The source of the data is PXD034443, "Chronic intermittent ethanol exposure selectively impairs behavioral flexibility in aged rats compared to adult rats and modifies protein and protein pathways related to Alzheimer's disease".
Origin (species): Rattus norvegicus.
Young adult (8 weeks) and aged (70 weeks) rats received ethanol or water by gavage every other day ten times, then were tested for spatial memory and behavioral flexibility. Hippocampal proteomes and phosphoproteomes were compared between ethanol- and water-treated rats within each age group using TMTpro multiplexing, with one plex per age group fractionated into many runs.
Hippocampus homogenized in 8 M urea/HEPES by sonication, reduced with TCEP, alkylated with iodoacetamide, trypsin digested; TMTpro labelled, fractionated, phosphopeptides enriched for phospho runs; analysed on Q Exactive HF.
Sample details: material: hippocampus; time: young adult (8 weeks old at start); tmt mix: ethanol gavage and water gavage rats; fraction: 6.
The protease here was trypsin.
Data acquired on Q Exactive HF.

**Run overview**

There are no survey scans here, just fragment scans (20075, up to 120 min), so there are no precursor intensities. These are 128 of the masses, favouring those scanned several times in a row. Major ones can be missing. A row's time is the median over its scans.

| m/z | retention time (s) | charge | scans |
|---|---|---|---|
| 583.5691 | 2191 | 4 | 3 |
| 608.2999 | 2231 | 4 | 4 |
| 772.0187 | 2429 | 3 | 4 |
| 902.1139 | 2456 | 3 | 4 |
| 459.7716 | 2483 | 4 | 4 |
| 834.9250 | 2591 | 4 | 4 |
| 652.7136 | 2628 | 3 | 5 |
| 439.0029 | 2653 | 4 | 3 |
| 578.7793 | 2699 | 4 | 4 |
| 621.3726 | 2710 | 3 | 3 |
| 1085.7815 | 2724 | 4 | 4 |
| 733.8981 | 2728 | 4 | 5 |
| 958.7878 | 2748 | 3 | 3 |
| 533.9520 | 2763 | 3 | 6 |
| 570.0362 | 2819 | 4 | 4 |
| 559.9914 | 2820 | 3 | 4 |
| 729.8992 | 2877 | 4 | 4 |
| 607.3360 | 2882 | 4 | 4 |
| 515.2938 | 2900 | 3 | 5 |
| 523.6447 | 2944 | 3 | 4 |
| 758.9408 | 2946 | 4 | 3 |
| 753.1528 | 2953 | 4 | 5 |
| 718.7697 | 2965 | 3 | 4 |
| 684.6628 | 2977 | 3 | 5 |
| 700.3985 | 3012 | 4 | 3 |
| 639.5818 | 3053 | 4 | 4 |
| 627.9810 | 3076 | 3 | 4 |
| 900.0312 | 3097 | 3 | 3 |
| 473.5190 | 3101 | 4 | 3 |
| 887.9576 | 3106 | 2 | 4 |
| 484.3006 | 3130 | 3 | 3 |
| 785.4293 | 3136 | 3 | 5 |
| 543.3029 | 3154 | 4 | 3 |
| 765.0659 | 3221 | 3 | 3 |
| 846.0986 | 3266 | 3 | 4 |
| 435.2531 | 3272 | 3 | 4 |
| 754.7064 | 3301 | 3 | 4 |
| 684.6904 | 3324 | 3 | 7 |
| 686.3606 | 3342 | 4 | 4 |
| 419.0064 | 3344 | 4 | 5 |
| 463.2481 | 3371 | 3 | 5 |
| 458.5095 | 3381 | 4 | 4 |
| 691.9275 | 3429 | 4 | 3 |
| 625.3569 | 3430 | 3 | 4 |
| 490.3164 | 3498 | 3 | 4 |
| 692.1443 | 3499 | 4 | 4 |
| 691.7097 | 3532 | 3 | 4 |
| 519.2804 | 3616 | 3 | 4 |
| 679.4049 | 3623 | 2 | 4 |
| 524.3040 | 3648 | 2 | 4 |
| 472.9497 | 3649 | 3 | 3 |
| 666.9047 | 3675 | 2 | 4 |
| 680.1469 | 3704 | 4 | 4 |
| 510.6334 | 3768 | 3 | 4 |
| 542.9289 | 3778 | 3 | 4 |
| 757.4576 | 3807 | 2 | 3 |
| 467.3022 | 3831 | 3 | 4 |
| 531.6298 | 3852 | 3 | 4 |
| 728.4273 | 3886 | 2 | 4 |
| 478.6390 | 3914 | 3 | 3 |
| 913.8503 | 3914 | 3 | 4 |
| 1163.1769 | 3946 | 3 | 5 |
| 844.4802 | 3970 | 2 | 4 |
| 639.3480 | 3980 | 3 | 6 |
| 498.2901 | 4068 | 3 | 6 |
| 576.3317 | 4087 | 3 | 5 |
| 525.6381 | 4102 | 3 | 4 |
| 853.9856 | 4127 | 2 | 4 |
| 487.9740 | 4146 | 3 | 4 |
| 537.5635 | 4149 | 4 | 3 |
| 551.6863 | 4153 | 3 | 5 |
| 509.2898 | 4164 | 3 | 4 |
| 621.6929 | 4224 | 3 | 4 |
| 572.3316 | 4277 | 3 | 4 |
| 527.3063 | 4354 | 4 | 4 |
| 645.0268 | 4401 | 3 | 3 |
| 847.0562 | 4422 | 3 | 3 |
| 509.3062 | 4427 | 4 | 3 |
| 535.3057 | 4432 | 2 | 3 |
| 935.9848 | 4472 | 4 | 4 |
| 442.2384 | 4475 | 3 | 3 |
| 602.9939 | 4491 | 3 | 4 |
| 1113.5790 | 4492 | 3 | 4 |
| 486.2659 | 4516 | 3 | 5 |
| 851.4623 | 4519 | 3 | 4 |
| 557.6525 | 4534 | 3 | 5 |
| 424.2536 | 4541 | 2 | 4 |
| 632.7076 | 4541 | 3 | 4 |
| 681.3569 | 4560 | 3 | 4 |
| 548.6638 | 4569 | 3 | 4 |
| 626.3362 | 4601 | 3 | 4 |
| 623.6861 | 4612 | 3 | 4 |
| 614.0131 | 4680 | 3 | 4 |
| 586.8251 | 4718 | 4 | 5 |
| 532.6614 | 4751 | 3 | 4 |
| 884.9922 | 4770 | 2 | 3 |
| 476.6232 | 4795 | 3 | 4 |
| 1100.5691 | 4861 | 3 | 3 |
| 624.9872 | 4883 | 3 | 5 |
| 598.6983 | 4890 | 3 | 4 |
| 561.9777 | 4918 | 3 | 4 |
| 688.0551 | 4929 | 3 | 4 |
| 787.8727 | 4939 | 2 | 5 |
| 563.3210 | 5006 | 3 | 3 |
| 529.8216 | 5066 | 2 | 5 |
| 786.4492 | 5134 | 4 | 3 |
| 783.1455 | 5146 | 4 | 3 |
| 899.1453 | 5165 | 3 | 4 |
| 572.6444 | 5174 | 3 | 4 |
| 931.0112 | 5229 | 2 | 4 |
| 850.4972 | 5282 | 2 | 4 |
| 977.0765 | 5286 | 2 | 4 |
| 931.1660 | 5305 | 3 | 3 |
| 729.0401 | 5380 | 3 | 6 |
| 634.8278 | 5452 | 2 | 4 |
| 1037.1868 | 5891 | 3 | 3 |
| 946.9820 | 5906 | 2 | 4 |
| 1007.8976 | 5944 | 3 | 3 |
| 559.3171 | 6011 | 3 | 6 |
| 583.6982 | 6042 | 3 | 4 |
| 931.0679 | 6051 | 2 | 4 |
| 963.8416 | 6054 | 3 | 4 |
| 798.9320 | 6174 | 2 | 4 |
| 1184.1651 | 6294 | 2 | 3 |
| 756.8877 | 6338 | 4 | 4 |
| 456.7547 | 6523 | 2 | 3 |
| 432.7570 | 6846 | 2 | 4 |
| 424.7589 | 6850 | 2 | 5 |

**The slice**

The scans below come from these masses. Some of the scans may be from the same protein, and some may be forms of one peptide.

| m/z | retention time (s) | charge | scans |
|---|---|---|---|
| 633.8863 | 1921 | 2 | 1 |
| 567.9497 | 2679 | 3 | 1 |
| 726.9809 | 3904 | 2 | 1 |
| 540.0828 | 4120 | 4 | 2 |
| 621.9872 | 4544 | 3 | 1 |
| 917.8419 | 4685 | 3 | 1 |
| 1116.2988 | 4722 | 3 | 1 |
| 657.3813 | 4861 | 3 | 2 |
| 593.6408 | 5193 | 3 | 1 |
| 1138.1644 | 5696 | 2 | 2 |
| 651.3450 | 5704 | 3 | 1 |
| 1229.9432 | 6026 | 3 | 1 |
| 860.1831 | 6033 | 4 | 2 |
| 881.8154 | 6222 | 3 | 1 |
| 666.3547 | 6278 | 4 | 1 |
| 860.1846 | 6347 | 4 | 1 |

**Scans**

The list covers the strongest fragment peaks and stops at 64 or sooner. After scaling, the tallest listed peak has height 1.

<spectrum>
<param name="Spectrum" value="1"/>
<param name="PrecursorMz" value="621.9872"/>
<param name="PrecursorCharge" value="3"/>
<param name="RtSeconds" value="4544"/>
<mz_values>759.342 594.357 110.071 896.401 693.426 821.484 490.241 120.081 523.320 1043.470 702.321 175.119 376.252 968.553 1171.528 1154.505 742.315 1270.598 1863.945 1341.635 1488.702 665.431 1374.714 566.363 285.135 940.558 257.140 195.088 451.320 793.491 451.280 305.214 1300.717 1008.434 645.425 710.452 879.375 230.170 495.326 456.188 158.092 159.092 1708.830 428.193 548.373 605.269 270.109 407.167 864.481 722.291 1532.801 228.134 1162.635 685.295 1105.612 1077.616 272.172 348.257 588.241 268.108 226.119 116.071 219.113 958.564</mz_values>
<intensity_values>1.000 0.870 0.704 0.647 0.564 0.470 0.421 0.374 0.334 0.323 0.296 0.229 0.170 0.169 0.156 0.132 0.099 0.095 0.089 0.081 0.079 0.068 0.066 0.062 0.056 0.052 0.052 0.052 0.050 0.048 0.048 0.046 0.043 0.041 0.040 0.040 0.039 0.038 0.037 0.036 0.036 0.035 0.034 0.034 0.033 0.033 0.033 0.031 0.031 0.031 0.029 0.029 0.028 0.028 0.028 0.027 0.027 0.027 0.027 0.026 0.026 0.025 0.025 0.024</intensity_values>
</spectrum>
Putative peptide: [TMTpro]-AFAVQFHGPDWER
Estimated probability: 99%
Source protein: SH2 domain-containing adapter protein D (Shd, A0A8I6ACG0)
Peaks accounted for:
imm(H): 110.071
imm(F): 120.081
y1-NH3: 158.092
imm(W): 159.092
y1: 175.119
int. HG: 195.088
int. FA: 219.113
int. VQ: 228.134
int. FH-CO: 257.140
int. GPD: 270.109
int. FH: 285.135
whole tag: 305.214
a1: 348.257
b1: 376.252
int. HGPD: 407.167
int. GPDW: 456.188
y3: 490.241
a2: 495.326
b2: 523.320
a3: 566.363
y4-NH3: 588.241
b3: 594.357
y4: 605.269
a4: 665.431
y5-NH3: 685.295
b4: 693.426
y5: 702.321
y6-NH3: 742.315
y6: 759.342
a5: 793.491
b5: 821.484
y7-NH3: 879.375
y7: 896.401
a6: 940.558
b6: 968.553
y8: 1043.470
a7: 1077.616
b7: 1105.612
y9-NH3: 1154.505
b8: 1162.635
y9: 1171.528
y10: 1270.598
y11: 1341.635
b10: 1374.714
y12: 1488.702
p: 1863.945

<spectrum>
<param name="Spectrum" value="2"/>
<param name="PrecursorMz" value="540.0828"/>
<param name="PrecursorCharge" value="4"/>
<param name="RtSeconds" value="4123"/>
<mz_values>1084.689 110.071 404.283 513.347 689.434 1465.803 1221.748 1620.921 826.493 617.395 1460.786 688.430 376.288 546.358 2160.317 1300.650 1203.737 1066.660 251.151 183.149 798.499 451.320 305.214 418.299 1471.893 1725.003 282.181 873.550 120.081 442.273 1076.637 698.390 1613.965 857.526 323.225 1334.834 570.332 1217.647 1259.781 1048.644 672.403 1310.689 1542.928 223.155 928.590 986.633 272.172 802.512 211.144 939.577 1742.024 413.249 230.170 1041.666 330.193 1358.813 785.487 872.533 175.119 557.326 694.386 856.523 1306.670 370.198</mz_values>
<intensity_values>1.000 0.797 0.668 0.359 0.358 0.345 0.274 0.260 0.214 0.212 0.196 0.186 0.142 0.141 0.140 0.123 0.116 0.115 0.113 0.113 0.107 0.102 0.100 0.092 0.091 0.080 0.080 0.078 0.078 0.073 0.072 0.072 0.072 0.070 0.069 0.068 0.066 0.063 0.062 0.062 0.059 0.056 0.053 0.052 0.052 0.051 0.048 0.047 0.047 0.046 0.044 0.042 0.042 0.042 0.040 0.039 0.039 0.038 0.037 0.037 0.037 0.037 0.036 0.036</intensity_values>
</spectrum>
Putative peptide: [TMTpro]-LQAAHLHPIAIFIRPR
Estimated probability: 99%
Source protein: Disks large homolog 4 (Dlg4, P31016)
Peaks accounted for:
imm(H): 110.071
imm(F): 120.081
y1: 175.119
y2: 272.172
int. PIA: 282.181
whole tag: 305.214
b5++: 413.249
b1: 418.299
b2: 546.358
b3: 617.395
b4: 688.430
b13-H2O++: 856.523

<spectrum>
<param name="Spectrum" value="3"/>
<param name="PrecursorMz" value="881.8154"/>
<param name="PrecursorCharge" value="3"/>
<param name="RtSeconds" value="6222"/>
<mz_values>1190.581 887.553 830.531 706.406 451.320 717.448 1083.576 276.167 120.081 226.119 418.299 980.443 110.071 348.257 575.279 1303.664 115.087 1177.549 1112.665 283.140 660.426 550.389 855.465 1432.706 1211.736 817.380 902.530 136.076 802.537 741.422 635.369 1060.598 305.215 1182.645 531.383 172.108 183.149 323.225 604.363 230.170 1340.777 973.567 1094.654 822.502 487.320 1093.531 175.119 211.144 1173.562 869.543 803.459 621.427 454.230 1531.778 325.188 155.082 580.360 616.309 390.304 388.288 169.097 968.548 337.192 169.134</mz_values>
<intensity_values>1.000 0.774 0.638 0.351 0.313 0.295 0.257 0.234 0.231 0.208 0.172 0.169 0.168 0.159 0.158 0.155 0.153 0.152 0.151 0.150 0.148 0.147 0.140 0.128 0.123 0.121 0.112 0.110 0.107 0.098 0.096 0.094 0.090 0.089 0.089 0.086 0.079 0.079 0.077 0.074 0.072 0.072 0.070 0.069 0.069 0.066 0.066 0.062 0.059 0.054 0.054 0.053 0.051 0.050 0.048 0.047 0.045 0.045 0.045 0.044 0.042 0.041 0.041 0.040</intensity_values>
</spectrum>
Putative peptide: [TMTpro]-ILEGLGPQVELPLYNQPSDTR
Estimated probability: 99%
Source protein: Nuclear receptor co-repressor 2 (Ncor2, A0A0G2JU91)
Peaks accounted for:
imm(Y): 136.076
int. GP: 155.082
y1: 175.119
int. LP-CO: 183.149
int. LP: 211.144
int. PQ: 226.119
y2: 276.167
int. GPQ: 283.140
whole tag: 305.215
int. PQV: 325.188
a1: 390.304
b1: 418.299
int. PQVE: 454.230
b2: 531.383
y5: 575.279
int. PLYNQ: 616.309
b3: 660.426
b4: 717.448
a5: 802.537
y7: 817.380
b5: 830.531
b6-H2O: 869.543
b6: 887.553
y8: 980.443
y9: 1093.531
b8-H2O: 1094.654
b8: 1112.665
y10-NH3: 1173.562
y10: 1190.581
b9: 1211.736
y11: 1303.664
b10: 1340.777
y12: 1432.706
y13: 1531.778

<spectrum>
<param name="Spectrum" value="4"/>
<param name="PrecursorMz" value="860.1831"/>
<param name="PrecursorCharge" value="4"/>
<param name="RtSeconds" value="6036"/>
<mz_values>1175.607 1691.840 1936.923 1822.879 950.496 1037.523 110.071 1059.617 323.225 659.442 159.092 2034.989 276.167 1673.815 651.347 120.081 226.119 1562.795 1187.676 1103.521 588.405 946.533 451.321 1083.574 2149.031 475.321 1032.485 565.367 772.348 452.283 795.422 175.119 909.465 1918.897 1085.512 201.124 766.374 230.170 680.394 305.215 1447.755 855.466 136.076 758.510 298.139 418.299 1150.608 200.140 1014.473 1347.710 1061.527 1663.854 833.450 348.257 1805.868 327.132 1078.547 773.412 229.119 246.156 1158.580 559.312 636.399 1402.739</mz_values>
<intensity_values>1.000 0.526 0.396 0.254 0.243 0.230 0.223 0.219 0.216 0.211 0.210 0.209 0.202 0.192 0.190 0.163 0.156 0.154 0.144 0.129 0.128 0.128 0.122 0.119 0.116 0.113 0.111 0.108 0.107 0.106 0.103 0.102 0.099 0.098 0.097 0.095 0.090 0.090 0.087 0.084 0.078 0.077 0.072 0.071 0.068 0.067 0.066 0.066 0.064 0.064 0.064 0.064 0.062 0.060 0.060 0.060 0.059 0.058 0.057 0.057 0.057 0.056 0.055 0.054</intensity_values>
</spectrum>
Putative peptide: [TMTpro]-HLDYLIQC[Carbamidomethyl]TNEMNVNIPQLADSLFER
Estimated probability: 99%
Source protein: Phosphatidylinositol-binding clathrin assembly protein (Picalm, O55012)
Peaks accounted for:
imm(H): 110.071
imm(F): 120.081
imm(Y): 136.076
y1: 175.119
int. SL: 201.124
y3++: 226.119
int. LD: 229.119
whole tag: 305.215
y5: 651.347
y6: 766.374
b4: 833.450
b5: 946.533
y8: 950.496
b6: 1059.617
y9-NH3: 1061.527
y9: 1078.547
y10-NH3: 1158.580
y10: 1175.607
b7: 1187.676
b8: 1347.710
y12: 1402.739
b10: 1562.795
a11: 1663.854
b11: 1691.840
b12-NH3: 1805.868
b12: 1822.879
b13-H2O: 1918.897
b13: 1936.923

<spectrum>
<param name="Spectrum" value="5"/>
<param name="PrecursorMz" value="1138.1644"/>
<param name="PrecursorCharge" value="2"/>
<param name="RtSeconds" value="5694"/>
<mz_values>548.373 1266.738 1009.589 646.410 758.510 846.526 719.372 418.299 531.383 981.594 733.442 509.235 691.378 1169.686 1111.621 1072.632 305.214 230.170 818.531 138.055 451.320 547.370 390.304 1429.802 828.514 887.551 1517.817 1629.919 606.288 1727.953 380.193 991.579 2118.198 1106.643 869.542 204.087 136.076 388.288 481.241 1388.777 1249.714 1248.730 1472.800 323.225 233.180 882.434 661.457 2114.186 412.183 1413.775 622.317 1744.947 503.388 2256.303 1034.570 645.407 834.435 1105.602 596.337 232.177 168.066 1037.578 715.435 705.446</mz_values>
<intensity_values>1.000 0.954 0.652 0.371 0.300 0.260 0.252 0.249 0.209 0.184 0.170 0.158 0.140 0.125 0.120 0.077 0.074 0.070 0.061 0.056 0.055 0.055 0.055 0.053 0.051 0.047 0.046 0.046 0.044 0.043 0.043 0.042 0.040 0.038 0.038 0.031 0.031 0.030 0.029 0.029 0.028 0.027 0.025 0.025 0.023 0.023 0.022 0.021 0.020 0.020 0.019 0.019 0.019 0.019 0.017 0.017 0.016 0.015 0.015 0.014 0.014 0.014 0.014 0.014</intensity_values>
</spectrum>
Putative peptide: [TMTpro]-LIN[Deamidated]SLYPPGQEPIPK[TMTpro]
Estimated probability: 99%
Source protein: Transgelin-3 (Tagln3, P37805)
Peaks accounted for:
imm(Y): 136.076
whole tag: 305.214
int. PPGQ: 380.193
a1: 390.304
int. PGQE: 412.183
b1: 418.299
y1: 451.320
a2: 503.388
int. PPGQE: 509.235
b2: 531.383
y2: 548.373
int. PPGQEP: 606.288
int. PGQEPI: 622.317
b3: 646.410
y3: 661.457
a4: 705.446
b4-H2O: 715.435
b4: 733.442
y4: 758.510
a5: 818.531
b5-H2O: 828.514
b5: 846.526
y5-H2O: 869.542
y5: 887.551
a6: 981.594
b6-H2O: 991.579
b6: 1009.589
y7: 1072.632
b7: 1106.643
y8: 1169.686
y9-H2O: 1248.730
y9-NH3: 1249.714
y9: 1266.738
b10: 1388.777
y10: 1429.802
b11: 1517.817
y12: 1629.919
b13: 1727.953
y13: 1744.947

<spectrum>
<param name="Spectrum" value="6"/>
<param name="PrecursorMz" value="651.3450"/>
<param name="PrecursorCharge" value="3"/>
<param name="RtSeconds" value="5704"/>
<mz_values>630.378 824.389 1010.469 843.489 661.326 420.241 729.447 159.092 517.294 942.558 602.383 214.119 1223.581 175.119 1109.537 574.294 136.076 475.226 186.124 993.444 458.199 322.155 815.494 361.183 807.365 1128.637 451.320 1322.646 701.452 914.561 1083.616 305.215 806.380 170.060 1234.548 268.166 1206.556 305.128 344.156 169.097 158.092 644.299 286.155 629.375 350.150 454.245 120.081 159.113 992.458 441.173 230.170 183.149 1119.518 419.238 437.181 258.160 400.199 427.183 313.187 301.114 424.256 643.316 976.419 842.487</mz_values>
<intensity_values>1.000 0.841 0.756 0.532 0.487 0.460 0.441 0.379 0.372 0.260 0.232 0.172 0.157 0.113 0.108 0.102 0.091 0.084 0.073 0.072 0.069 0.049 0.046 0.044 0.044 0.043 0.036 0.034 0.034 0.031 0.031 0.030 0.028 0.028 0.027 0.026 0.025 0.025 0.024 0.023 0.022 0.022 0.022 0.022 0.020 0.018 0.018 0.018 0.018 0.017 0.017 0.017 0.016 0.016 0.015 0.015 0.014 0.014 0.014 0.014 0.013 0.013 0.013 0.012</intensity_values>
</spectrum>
Putative peptide: [TMTpro]-DPIVNVWYSVNGER
Estimated probability: 99%
Source protein: Eukaryotic translation initiation factor 3 subunit I (Eif3i, B0BNA7)
Peaks accounted for:
imm(Y): 136.076
y1-NH3: 158.092
imm(W): 159.092
y1: 175.119
int. VN-CO: 186.124
int. VN: 214.119
int. VW-CO: 258.160
int. VW: 286.155
int. NGE: 301.114
whole tag: 305.215
int. VNV: 313.187
int. WY-CO: 322.155
y3-NH3: 344.156
int. WY: 350.150
y3: 361.183
int. NVW: 400.199
b1: 420.241
int. PIVN: 424.256
int. WYS: 437.181
y4-NH3: 458.199
y4: 475.226
b2: 517.294
y5: 574.294
a3: 602.383
b3: 630.378
y6-H2O: 643.316
y6-NH3: 644.299
y6: 661.326
a4: 701.452
b4: 729.447
y7-H2O: 806.380
y7-NH3: 807.365
a5: 815.494
y7: 824.389
b5: 843.489
a6: 914.561
b6: 942.558
y8-H2O: 992.458
y8-NH3: 993.444
y8: 1010.469
y9: 1109.537
b7: 1128.637
y10-NH3: 1206.556
y10: 1223.581
y11: 1322.646

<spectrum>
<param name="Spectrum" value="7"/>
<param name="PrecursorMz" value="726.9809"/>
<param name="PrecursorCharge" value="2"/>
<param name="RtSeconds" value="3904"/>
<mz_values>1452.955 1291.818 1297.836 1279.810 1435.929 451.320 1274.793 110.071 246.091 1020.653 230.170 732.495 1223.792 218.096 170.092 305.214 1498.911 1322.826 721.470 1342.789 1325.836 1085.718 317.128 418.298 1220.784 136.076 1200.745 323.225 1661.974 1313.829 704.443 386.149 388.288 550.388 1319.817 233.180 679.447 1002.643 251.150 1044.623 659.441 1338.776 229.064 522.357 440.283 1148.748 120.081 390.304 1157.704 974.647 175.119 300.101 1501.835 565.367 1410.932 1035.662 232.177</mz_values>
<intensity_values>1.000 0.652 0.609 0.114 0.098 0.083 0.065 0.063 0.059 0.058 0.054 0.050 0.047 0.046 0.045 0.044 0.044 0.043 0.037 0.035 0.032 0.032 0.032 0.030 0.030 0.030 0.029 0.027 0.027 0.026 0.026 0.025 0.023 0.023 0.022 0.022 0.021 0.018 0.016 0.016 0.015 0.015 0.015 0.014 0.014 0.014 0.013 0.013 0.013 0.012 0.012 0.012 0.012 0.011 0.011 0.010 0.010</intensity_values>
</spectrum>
Putative peptide: [TMTpro]-IFRPLAK[TMTpro]
Estimated probability: 90%
Source protein: Growth differentiation factor 1 (Cers1, Q1HL14)
Peaks accounted for:
imm(F): 120.081
whole tag: 305.214
a1: 390.304
b1: 418.298
y1: 451.320
y2: 522.357
b2: 565.367
b3-NH3: 704.443
b3: 721.470
y4: 732.495
a6: 974.647
b6: 1002.643
y6: 1035.662
p: 1452.955

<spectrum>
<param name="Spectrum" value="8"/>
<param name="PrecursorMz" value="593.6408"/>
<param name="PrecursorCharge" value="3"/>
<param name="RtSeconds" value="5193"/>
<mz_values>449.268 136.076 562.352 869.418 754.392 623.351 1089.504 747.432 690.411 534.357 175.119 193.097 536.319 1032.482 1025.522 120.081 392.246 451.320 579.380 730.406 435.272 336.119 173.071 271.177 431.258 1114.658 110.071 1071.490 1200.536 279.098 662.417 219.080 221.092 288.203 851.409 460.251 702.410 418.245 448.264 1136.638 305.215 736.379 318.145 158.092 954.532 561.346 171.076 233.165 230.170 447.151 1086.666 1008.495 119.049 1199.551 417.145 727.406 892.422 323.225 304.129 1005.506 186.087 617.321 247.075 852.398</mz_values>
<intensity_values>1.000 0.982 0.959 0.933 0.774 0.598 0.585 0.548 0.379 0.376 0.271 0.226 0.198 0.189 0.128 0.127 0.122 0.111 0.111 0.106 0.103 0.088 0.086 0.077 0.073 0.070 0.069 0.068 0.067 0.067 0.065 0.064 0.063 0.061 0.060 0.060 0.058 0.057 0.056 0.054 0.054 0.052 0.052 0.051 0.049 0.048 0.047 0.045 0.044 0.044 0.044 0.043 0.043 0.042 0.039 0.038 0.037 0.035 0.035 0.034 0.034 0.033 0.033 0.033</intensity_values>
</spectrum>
Putative peptide: [TMTpro]-SGLQGYDMSTFIR
Estimated probability: 99%
Source protein: Phosphatidylinositol-binding clathrin assembly protein (Picalm, O55012)
Peaks accounted for:
imm(F): 120.081
imm(Y): 136.076
y1-NH3: 158.092
y1: 175.119
int. QG: 186.087
int. GY-CO: 193.097
int. MS: 219.080
int. GY: 221.092
int. DM: 247.075
y2-NH3: 271.177
int. YD: 279.098
y2: 288.203
whole tag: 305.215
int. GYD: 336.119
b1: 392.246
y3-NH3: 418.245
b2-H2O: 431.258
y3: 435.272
b2: 449.268
a3: 534.357
y4: 536.319
b3: 562.352
y5: 623.351
a4: 662.417
b4: 690.411
b5-NH3: 730.406
y6-H2O: 736.379
b5: 747.432
y6: 754.392
y7-H2O: 851.409
y7-NH3: 852.398
y7: 869.418
b7-NH3: 1008.495
b7: 1025.522
y8: 1032.482
y9-H2O: 1071.490
y9: 1089.504
y10-H2O: 1199.551
y10-NH3: 1200.536

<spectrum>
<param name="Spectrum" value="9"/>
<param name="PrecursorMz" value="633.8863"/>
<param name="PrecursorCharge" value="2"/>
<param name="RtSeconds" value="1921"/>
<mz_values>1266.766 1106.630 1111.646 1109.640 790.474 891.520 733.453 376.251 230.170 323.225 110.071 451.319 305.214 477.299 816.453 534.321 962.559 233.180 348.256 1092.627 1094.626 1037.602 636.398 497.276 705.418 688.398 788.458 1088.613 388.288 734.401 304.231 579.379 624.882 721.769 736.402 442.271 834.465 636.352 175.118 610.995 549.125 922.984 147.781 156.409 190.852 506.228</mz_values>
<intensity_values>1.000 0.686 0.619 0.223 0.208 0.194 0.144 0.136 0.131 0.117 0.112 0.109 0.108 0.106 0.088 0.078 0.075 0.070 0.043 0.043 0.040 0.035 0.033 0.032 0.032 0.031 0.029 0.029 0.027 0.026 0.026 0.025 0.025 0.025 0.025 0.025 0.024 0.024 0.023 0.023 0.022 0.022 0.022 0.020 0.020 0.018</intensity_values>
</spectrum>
Putative peptide: [TMTpro]-ATGPGQK[TMTpro]
Estimated probability: 99%
Source protein: Large ribosomal subunit protein eL14 (Rpl14, Q63507)
Peaks accounted for:
whole tag: 305.214
a1: 348.256
b1: 376.251
y1: 451.319
b2: 477.299
b3: 534.321
y2: 579.379
p-H2O++: 624.882
y3: 636.398
b5: 688.398
y4: 733.453
a6: 788.458
y5: 790.474
b6: 816.453
y6: 891.520
p: 1266.766

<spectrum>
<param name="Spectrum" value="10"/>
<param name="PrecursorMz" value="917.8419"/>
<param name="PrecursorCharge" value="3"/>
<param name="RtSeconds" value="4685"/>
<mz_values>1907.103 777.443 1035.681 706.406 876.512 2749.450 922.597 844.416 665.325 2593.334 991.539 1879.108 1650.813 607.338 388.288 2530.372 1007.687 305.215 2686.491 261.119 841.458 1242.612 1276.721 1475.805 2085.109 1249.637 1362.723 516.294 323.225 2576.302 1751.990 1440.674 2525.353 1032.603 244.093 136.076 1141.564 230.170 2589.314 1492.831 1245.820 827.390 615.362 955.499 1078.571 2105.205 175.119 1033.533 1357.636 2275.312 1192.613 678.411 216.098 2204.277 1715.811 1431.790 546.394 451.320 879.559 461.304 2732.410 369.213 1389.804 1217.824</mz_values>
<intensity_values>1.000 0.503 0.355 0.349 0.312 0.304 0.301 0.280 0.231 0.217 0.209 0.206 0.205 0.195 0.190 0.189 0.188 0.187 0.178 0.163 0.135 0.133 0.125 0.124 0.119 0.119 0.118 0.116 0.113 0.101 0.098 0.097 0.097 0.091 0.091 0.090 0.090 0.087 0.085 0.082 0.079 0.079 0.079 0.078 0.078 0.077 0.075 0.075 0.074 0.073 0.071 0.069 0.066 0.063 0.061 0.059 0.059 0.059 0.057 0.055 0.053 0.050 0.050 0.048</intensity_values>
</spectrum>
Putative peptide: [TMTpro]-STNVAVDSGGGLLK[TMTpro]PTVASQNQ
Estimated probability: 99%
Source protein: Phosphatidylinositol-binding clathrin assembly protein (Picalm, O55012)
Peaks accounted for:
y2-NH3: 244.093
y2: 261.119
whole tag: 305.215
int. PTVA: 369.213
b3: 607.338
a4: 678.411
b4: 706.406
b5: 777.443
y8-NH3: 827.390
y8: 844.416
b6: 876.512
b7: 991.539
b8: 1078.571
b10: 1192.613
b11: 1249.637
y9: 1276.721
b12: 1362.723
y10: 1389.804
b13: 1475.805

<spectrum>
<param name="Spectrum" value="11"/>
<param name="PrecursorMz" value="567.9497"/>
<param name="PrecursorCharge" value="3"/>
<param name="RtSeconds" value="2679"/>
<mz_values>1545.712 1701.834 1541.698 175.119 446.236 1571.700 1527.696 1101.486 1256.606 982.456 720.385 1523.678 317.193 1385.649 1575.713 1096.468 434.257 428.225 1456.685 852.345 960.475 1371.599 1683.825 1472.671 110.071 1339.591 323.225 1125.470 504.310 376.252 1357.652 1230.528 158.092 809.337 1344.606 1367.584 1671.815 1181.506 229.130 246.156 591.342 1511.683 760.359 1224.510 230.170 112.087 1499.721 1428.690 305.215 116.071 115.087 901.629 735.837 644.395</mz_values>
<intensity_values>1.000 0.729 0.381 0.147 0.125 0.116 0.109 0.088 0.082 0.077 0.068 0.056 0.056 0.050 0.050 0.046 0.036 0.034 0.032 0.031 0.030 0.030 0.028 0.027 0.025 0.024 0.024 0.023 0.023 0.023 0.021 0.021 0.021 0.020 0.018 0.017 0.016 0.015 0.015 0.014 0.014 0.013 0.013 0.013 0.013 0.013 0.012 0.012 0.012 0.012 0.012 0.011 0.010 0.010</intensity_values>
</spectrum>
Putative peptide: [TMTpro]-AQSELSGAADEAAR with a sodium ion in place of a proton (+21.982 Da); the site is not settled
Estimated probability: 90%
Source protein: ATP synthase F(1) complex subunit delta, mitochondrial (Atp5f1d, P35434)
Peaks accounted for:
imm(R-NH3): 112.087
y1-NH3: 158.092
y1: 175.119
y2-NH3: 229.130
y2: 246.156
whole tag: 305.215
y3: 317.193
b1: 376.252
y4-H2O: 428.225
y4: 446.236
b2: 504.310
b3: 591.342
y8: 760.359
y10: 960.475
y12-NH3: 1181.506
b10: 1256.606
a11: 1357.652
b11: 1385.649
a12: 1428.690
b12: 1456.685
p: 1701.834

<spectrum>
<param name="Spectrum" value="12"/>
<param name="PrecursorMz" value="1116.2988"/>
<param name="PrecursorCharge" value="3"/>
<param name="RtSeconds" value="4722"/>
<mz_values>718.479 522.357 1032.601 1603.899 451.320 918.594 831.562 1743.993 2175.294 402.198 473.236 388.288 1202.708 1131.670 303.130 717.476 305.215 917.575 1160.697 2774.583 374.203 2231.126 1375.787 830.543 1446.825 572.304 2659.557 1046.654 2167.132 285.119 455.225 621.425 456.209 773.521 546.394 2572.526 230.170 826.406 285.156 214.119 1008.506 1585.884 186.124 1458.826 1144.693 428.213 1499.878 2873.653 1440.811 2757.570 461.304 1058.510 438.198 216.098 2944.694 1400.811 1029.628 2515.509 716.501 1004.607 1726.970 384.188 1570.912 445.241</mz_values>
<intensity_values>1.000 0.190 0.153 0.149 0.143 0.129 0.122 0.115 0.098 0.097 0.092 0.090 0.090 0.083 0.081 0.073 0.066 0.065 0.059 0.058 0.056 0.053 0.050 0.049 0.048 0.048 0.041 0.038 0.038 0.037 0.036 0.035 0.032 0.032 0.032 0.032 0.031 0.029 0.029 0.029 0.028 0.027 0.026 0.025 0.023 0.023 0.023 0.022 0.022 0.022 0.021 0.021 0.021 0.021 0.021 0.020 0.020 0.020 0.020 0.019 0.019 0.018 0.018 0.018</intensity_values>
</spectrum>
Putative peptide: STNVAVDSGGGLLK[TMTpro]PTVASQNQSLPVAK[TMTpro]
Estimated probability: 99%
Source protein: Phosphatidylinositol-binding clathrin assembly protein (Picalm, O55012)
Peaks accounted for:
int. NV-CO: 186.124
int. NV: 214.119
int. TN: 216.098
b3-H2O: 285.119
int. NVA: 285.156
b3: 303.130
whole tag: 305.215
a4: 374.203
b4-H2O: 384.188
b4: 402.198
a5: 445.241
y1: 451.320
b5-H2O: 455.225
b5-NH3: 456.209
b5: 473.236
y2: 522.357
int. LK[TMTpro]: 546.394
b6: 572.304
y3: 621.425
int. GLLK[TMTpro]: 716.501
y4: 718.479
y5: 831.562
y6: 918.594
y7-NH3: 1029.628
y7: 1046.654
b12: 1058.510
y8: 1160.697
y10: 1375.787
y11: 1446.825
y26-H2O++: 1570.912
b14-H2O: 1585.884
b14: 1603.899
y14-NH3: 1726.970
y14: 1743.993
y22-H2O: 2757.570

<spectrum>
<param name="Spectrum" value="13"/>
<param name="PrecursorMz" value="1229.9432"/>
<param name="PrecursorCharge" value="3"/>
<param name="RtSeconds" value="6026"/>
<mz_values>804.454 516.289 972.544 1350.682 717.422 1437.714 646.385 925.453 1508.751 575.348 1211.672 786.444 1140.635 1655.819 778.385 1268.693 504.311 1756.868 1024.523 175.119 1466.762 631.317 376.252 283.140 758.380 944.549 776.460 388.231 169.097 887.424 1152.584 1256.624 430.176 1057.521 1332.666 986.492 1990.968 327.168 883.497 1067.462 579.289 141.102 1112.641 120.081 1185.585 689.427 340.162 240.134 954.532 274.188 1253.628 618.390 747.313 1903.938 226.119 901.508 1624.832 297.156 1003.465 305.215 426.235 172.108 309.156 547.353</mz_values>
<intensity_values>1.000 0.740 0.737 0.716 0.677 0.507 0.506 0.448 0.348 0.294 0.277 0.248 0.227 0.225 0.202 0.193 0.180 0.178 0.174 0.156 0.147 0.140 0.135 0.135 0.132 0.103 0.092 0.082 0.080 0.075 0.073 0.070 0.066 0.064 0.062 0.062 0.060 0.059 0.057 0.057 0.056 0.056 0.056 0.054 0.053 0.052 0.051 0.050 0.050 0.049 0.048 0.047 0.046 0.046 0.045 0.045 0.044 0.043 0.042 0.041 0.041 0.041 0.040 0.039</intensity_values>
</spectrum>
Putative peptide: [TMTpro]-AQAAASPAPAAGP[Oxidation]GQMSFTFASPTQVFFDGANVR
Estimated probability: 60%
Alternative assignments: [TMTpro]-AQAAASPAPAAGPGQM[Oxidation]SFTFASPTQVFFDGANVR, 35%
Source protein: ATP synthase F(1) complex subunit delta, mitochondrial (Atp5f1d, P35434)
Fragments explained for the leading candidate:
imm(F): 120.081
int. PA-CO: 141.102
int. PA: 169.097
y1: 175.119
int. APA: 240.134
y2: 274.188
int. PAAG: 297.156
whole tag: 305.215
int. PTQ-H2O: 309.156
int. PTQ: 327.168
b1: 376.252
y3: 388.231
int. PTQV: 426.235
int. P[Oxidation]GQM: 430.176
b2: 504.311
y5: 516.289
a3: 547.353
b3: 575.348
a4: 618.390
y6: 631.317
b4: 646.385
a5: 689.427
b5: 717.422
a6: 776.460
y7: 778.385
b6-H2O: 786.444
b6: 804.454
b7-H2O: 883.497
b7: 901.508
y8: 925.453
a8: 944.549
b8-H2O: 954.532
b8: 972.544
y9: 1024.523
a10: 1112.641
b10: 1140.635
y10: 1152.584
b11: 1211.672
y11: 1253.628
b12: 1268.693
y12-H2O: 1332.666
y12: 1350.682
y13: 1437.714
y14: 1508.751
y15: 1655.819
y16: 1756.868
y17: 1903.938
y18: 1990.968

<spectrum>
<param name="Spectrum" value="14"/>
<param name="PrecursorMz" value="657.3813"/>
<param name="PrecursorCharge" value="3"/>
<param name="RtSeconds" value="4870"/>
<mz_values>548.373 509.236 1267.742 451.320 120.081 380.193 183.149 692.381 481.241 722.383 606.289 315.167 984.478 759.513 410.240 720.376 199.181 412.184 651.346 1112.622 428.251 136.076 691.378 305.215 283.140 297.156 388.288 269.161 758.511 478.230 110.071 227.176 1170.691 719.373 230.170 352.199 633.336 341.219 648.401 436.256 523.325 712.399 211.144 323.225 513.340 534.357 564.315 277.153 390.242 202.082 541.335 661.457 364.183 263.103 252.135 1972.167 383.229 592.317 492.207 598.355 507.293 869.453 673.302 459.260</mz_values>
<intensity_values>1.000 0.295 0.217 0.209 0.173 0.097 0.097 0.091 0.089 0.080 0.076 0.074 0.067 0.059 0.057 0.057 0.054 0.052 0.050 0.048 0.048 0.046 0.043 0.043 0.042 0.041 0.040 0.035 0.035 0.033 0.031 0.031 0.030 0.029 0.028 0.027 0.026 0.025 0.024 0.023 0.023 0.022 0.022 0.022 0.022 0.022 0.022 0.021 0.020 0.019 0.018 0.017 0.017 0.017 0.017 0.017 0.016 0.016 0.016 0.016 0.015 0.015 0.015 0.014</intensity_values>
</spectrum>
Compared with scan 5, the neutral mass is about 305.19 Da lighter. Recurring here: scan 5's y1, y2, y3 and y4. Shifted by that mass: scan 5's b3 to 341.219, b4 to 428.251, b5 to 541.335.
Putative peptide: LINSLYPPGQEPIPK[TMTpro]
Estimated probability: 99%
Source protein: Transgelin-3 (Tagln3, P37805)
Peaks accounted for:
imm(Y): 136.076
a2: 199.181
b2: 227.176
int. PPG: 252.135
int. PGQ: 283.140
int. INS-H2O: 297.156
whole tag: 305.215
int. INS: 315.167
b3: 341.219
int. PPGQ: 380.193
b4-H2O: 410.240
int. PGQE: 412.184
b4: 428.251
y1: 451.320
int. NSLY: 478.230
int. PPGQE: 509.236
a5: 513.340
b5-H2O: 523.325
b5: 541.335
y2: 548.373
int. PPGQEP: 606.289
y3: 661.457
y4: 758.511

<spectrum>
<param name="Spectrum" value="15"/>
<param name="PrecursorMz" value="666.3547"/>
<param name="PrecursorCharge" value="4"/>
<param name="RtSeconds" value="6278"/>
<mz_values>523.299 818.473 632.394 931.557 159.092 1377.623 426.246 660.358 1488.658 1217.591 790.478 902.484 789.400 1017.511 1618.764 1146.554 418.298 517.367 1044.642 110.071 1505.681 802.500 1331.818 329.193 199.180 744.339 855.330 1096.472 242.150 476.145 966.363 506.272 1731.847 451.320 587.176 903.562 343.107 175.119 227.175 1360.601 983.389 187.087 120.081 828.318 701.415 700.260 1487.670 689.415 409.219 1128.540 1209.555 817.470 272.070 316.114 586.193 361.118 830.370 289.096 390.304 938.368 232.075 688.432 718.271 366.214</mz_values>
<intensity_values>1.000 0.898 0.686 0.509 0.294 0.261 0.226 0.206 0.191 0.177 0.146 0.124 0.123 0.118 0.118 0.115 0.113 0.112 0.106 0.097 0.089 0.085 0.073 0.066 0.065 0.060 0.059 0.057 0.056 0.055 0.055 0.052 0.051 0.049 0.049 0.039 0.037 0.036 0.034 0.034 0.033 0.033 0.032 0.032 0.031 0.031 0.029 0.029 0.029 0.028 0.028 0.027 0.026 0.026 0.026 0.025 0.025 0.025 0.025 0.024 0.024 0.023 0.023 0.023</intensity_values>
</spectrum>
Putative peptide: [TMTpro]-LVDWIILQC[Carbamidomethyl]AEDIEHPPPGR
Estimated probability: 99%
Source protein: Transgelin-3 (Tagln3, P37805)
Peaks accounted for:
imm(H): 110.071
imm(W): 159.092
y1: 175.119
int. II-CO: 199.180
int. II: 227.175
int. C[Carbamidomethyl]A: 232.075
int. LQ: 242.150
int. QC[Carbamidomethyl]: 289.096
int. AED: 316.114
y3: 329.193
int. C[Carbamidomethyl]AE-H2O: 343.107
int. C[Carbamidomethyl]AE: 361.118
a1: 390.304
y4-NH3: 409.219
b1: 418.298
y4: 426.246
int. C[Carbamidomethyl]AED: 476.145
y5-NH3: 506.272
b2: 517.367
y5: 523.299
b3: 632.394
y6: 660.358
y13-H2O++: 744.339
y7: 789.400
a4: 790.478
b4: 818.473
y8: 902.484
a5: 903.562
b5: 931.557
y9: 1017.511
b6: 1044.642
y10-H2O: 1128.540
y10: 1146.554
y11: 1217.591
y12-NH3: 1360.601
y12: 1377.623
y13-H2O: 1487.670
y13-NH3: 1488.658
y13: 1505.681
y14: 1618.764
y15: 1731.847

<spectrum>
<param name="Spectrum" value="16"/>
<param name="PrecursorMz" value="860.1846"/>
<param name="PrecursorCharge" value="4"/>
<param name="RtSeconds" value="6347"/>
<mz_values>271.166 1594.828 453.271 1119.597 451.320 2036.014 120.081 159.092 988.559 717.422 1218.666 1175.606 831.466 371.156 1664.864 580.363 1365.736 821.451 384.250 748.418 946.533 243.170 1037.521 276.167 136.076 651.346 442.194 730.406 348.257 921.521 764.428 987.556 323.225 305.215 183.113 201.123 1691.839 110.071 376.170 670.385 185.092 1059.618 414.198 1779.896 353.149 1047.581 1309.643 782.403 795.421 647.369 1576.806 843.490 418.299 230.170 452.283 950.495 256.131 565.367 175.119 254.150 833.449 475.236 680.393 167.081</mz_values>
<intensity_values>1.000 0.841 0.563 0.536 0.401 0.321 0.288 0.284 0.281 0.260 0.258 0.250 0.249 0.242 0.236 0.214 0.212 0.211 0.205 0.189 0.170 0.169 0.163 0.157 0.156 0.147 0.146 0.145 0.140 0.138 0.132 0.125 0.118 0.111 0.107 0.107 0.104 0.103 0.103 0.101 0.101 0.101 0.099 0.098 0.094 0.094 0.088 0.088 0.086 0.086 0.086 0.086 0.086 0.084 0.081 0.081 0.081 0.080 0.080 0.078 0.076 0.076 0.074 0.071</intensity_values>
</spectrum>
Same precursor as scan 4, but 5 min later. Shared peaks include that scan's b4, b5, b6, b11, y1, y5, y8 and y10.
Putative peptide: [TMTpro]-HLDYLIQC[Carbamidomethyl]TNEMNVNIPQLADSLFER
Estimated probability: 90%
Source protein: Phosphatidylinositol-binding clathrin assembly protein (Picalm, O55012)
Peaks accounted for:
imm(H): 110.071
imm(F): 120.081
imm(Y): 136.076
y1: 175.119
whole tag: 305.215
y5: 651.346
b3: 670.385
b4: 833.449
b5: 946.533
y8: 950.495
b6: 1059.618
y10: 1175.606
b11: 1691.839

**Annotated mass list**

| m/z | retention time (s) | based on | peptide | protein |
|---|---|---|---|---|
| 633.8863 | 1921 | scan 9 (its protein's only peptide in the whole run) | [TMTpro]-ATGPGQK[TMTpro] | Rpl14 (rests on one peptide) |
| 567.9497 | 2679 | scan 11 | [TMTpro]-AQSELSGAADEAAR with a sodium ion in place of a proton (+21.982 Da) (unlocalised) | Atp5f1d |
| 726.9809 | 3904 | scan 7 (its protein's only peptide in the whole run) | [TMTpro]-IFRPLAK[TMTpro] | Cers1 (rests on one peptide) |
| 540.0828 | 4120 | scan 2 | [TMTpro]-LQAAHLHPIAIFIRPR | Dlg4 |
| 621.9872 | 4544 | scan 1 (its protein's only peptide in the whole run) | [TMTpro]-AFAVQFHGPDWER | Shd (rests on one peptide) |
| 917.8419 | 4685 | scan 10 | [TMTpro]-STNVAVDSGGGLLK[TMTpro]PTVASQNQ | Picalm |
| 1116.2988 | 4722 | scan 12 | STNVAVDSGGGLLK[TMTpro]PTVASQNQSLPVAK[TMTpro] | Picalm |
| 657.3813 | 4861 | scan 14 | LINSLYPPGQEPIPK[TMTpro] | Tagln3 |
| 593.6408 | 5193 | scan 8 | [TMTpro]-SGLQGYDMSTFIR | Picalm |
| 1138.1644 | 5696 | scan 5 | [TMTpro]-LIN[Deamidated]SLYPPGQEPIPK[TMTpro] | Tagln3 |
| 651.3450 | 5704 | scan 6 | [TMTpro]-DPIVNVWYSVNGER | Eif3i |
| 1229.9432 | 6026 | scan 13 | [TMTpro]-AQAAASPAPAAGP[Oxidation]GQMSFTFASPTQVFFDGANVR (site uncertain) | Atp5f1d |
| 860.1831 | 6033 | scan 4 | [TMTpro]-HLDYLIQC[Carbamidomethyl]TNEMNVNIPQLADSLFER | Picalm |
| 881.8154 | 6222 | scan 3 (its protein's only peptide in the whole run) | [TMTpro]-ILEGLGPQVELPLYNQPSDTR | Ncor2 (rests on one peptide) |
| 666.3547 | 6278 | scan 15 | [TMTpro]-LVDWIILQC[Carbamidomethyl]AEDIEHPPPGR | Tagln3 |
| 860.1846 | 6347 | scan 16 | [TMTpro]-HLDYLIQC[Carbamidomethyl]TNEMNVNIPQLADSLFER | Picalm |

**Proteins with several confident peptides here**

- Scans 4, 8, 10, 12 and 16: 4 peptides of Phosphatidylinositol-binding clathrin assembly protein (Picalm, O55012). These scans cover residues 41-66, 113-125 and 490-517 of its 640 residues.
- Scans 5, 14 and 15: 2 peptides of Transgelin-3 (Tagln3, P37805). These scans cover residues 30-49 and 65-79 of its 199 residues.
- Scans 11 and 13: 2 peptides of ATP synthase F(1) complex subunit delta, mitochondrial (Atp5f1d, P35434). These scans cover residues 23-56 and 137-150 of its 168 residues.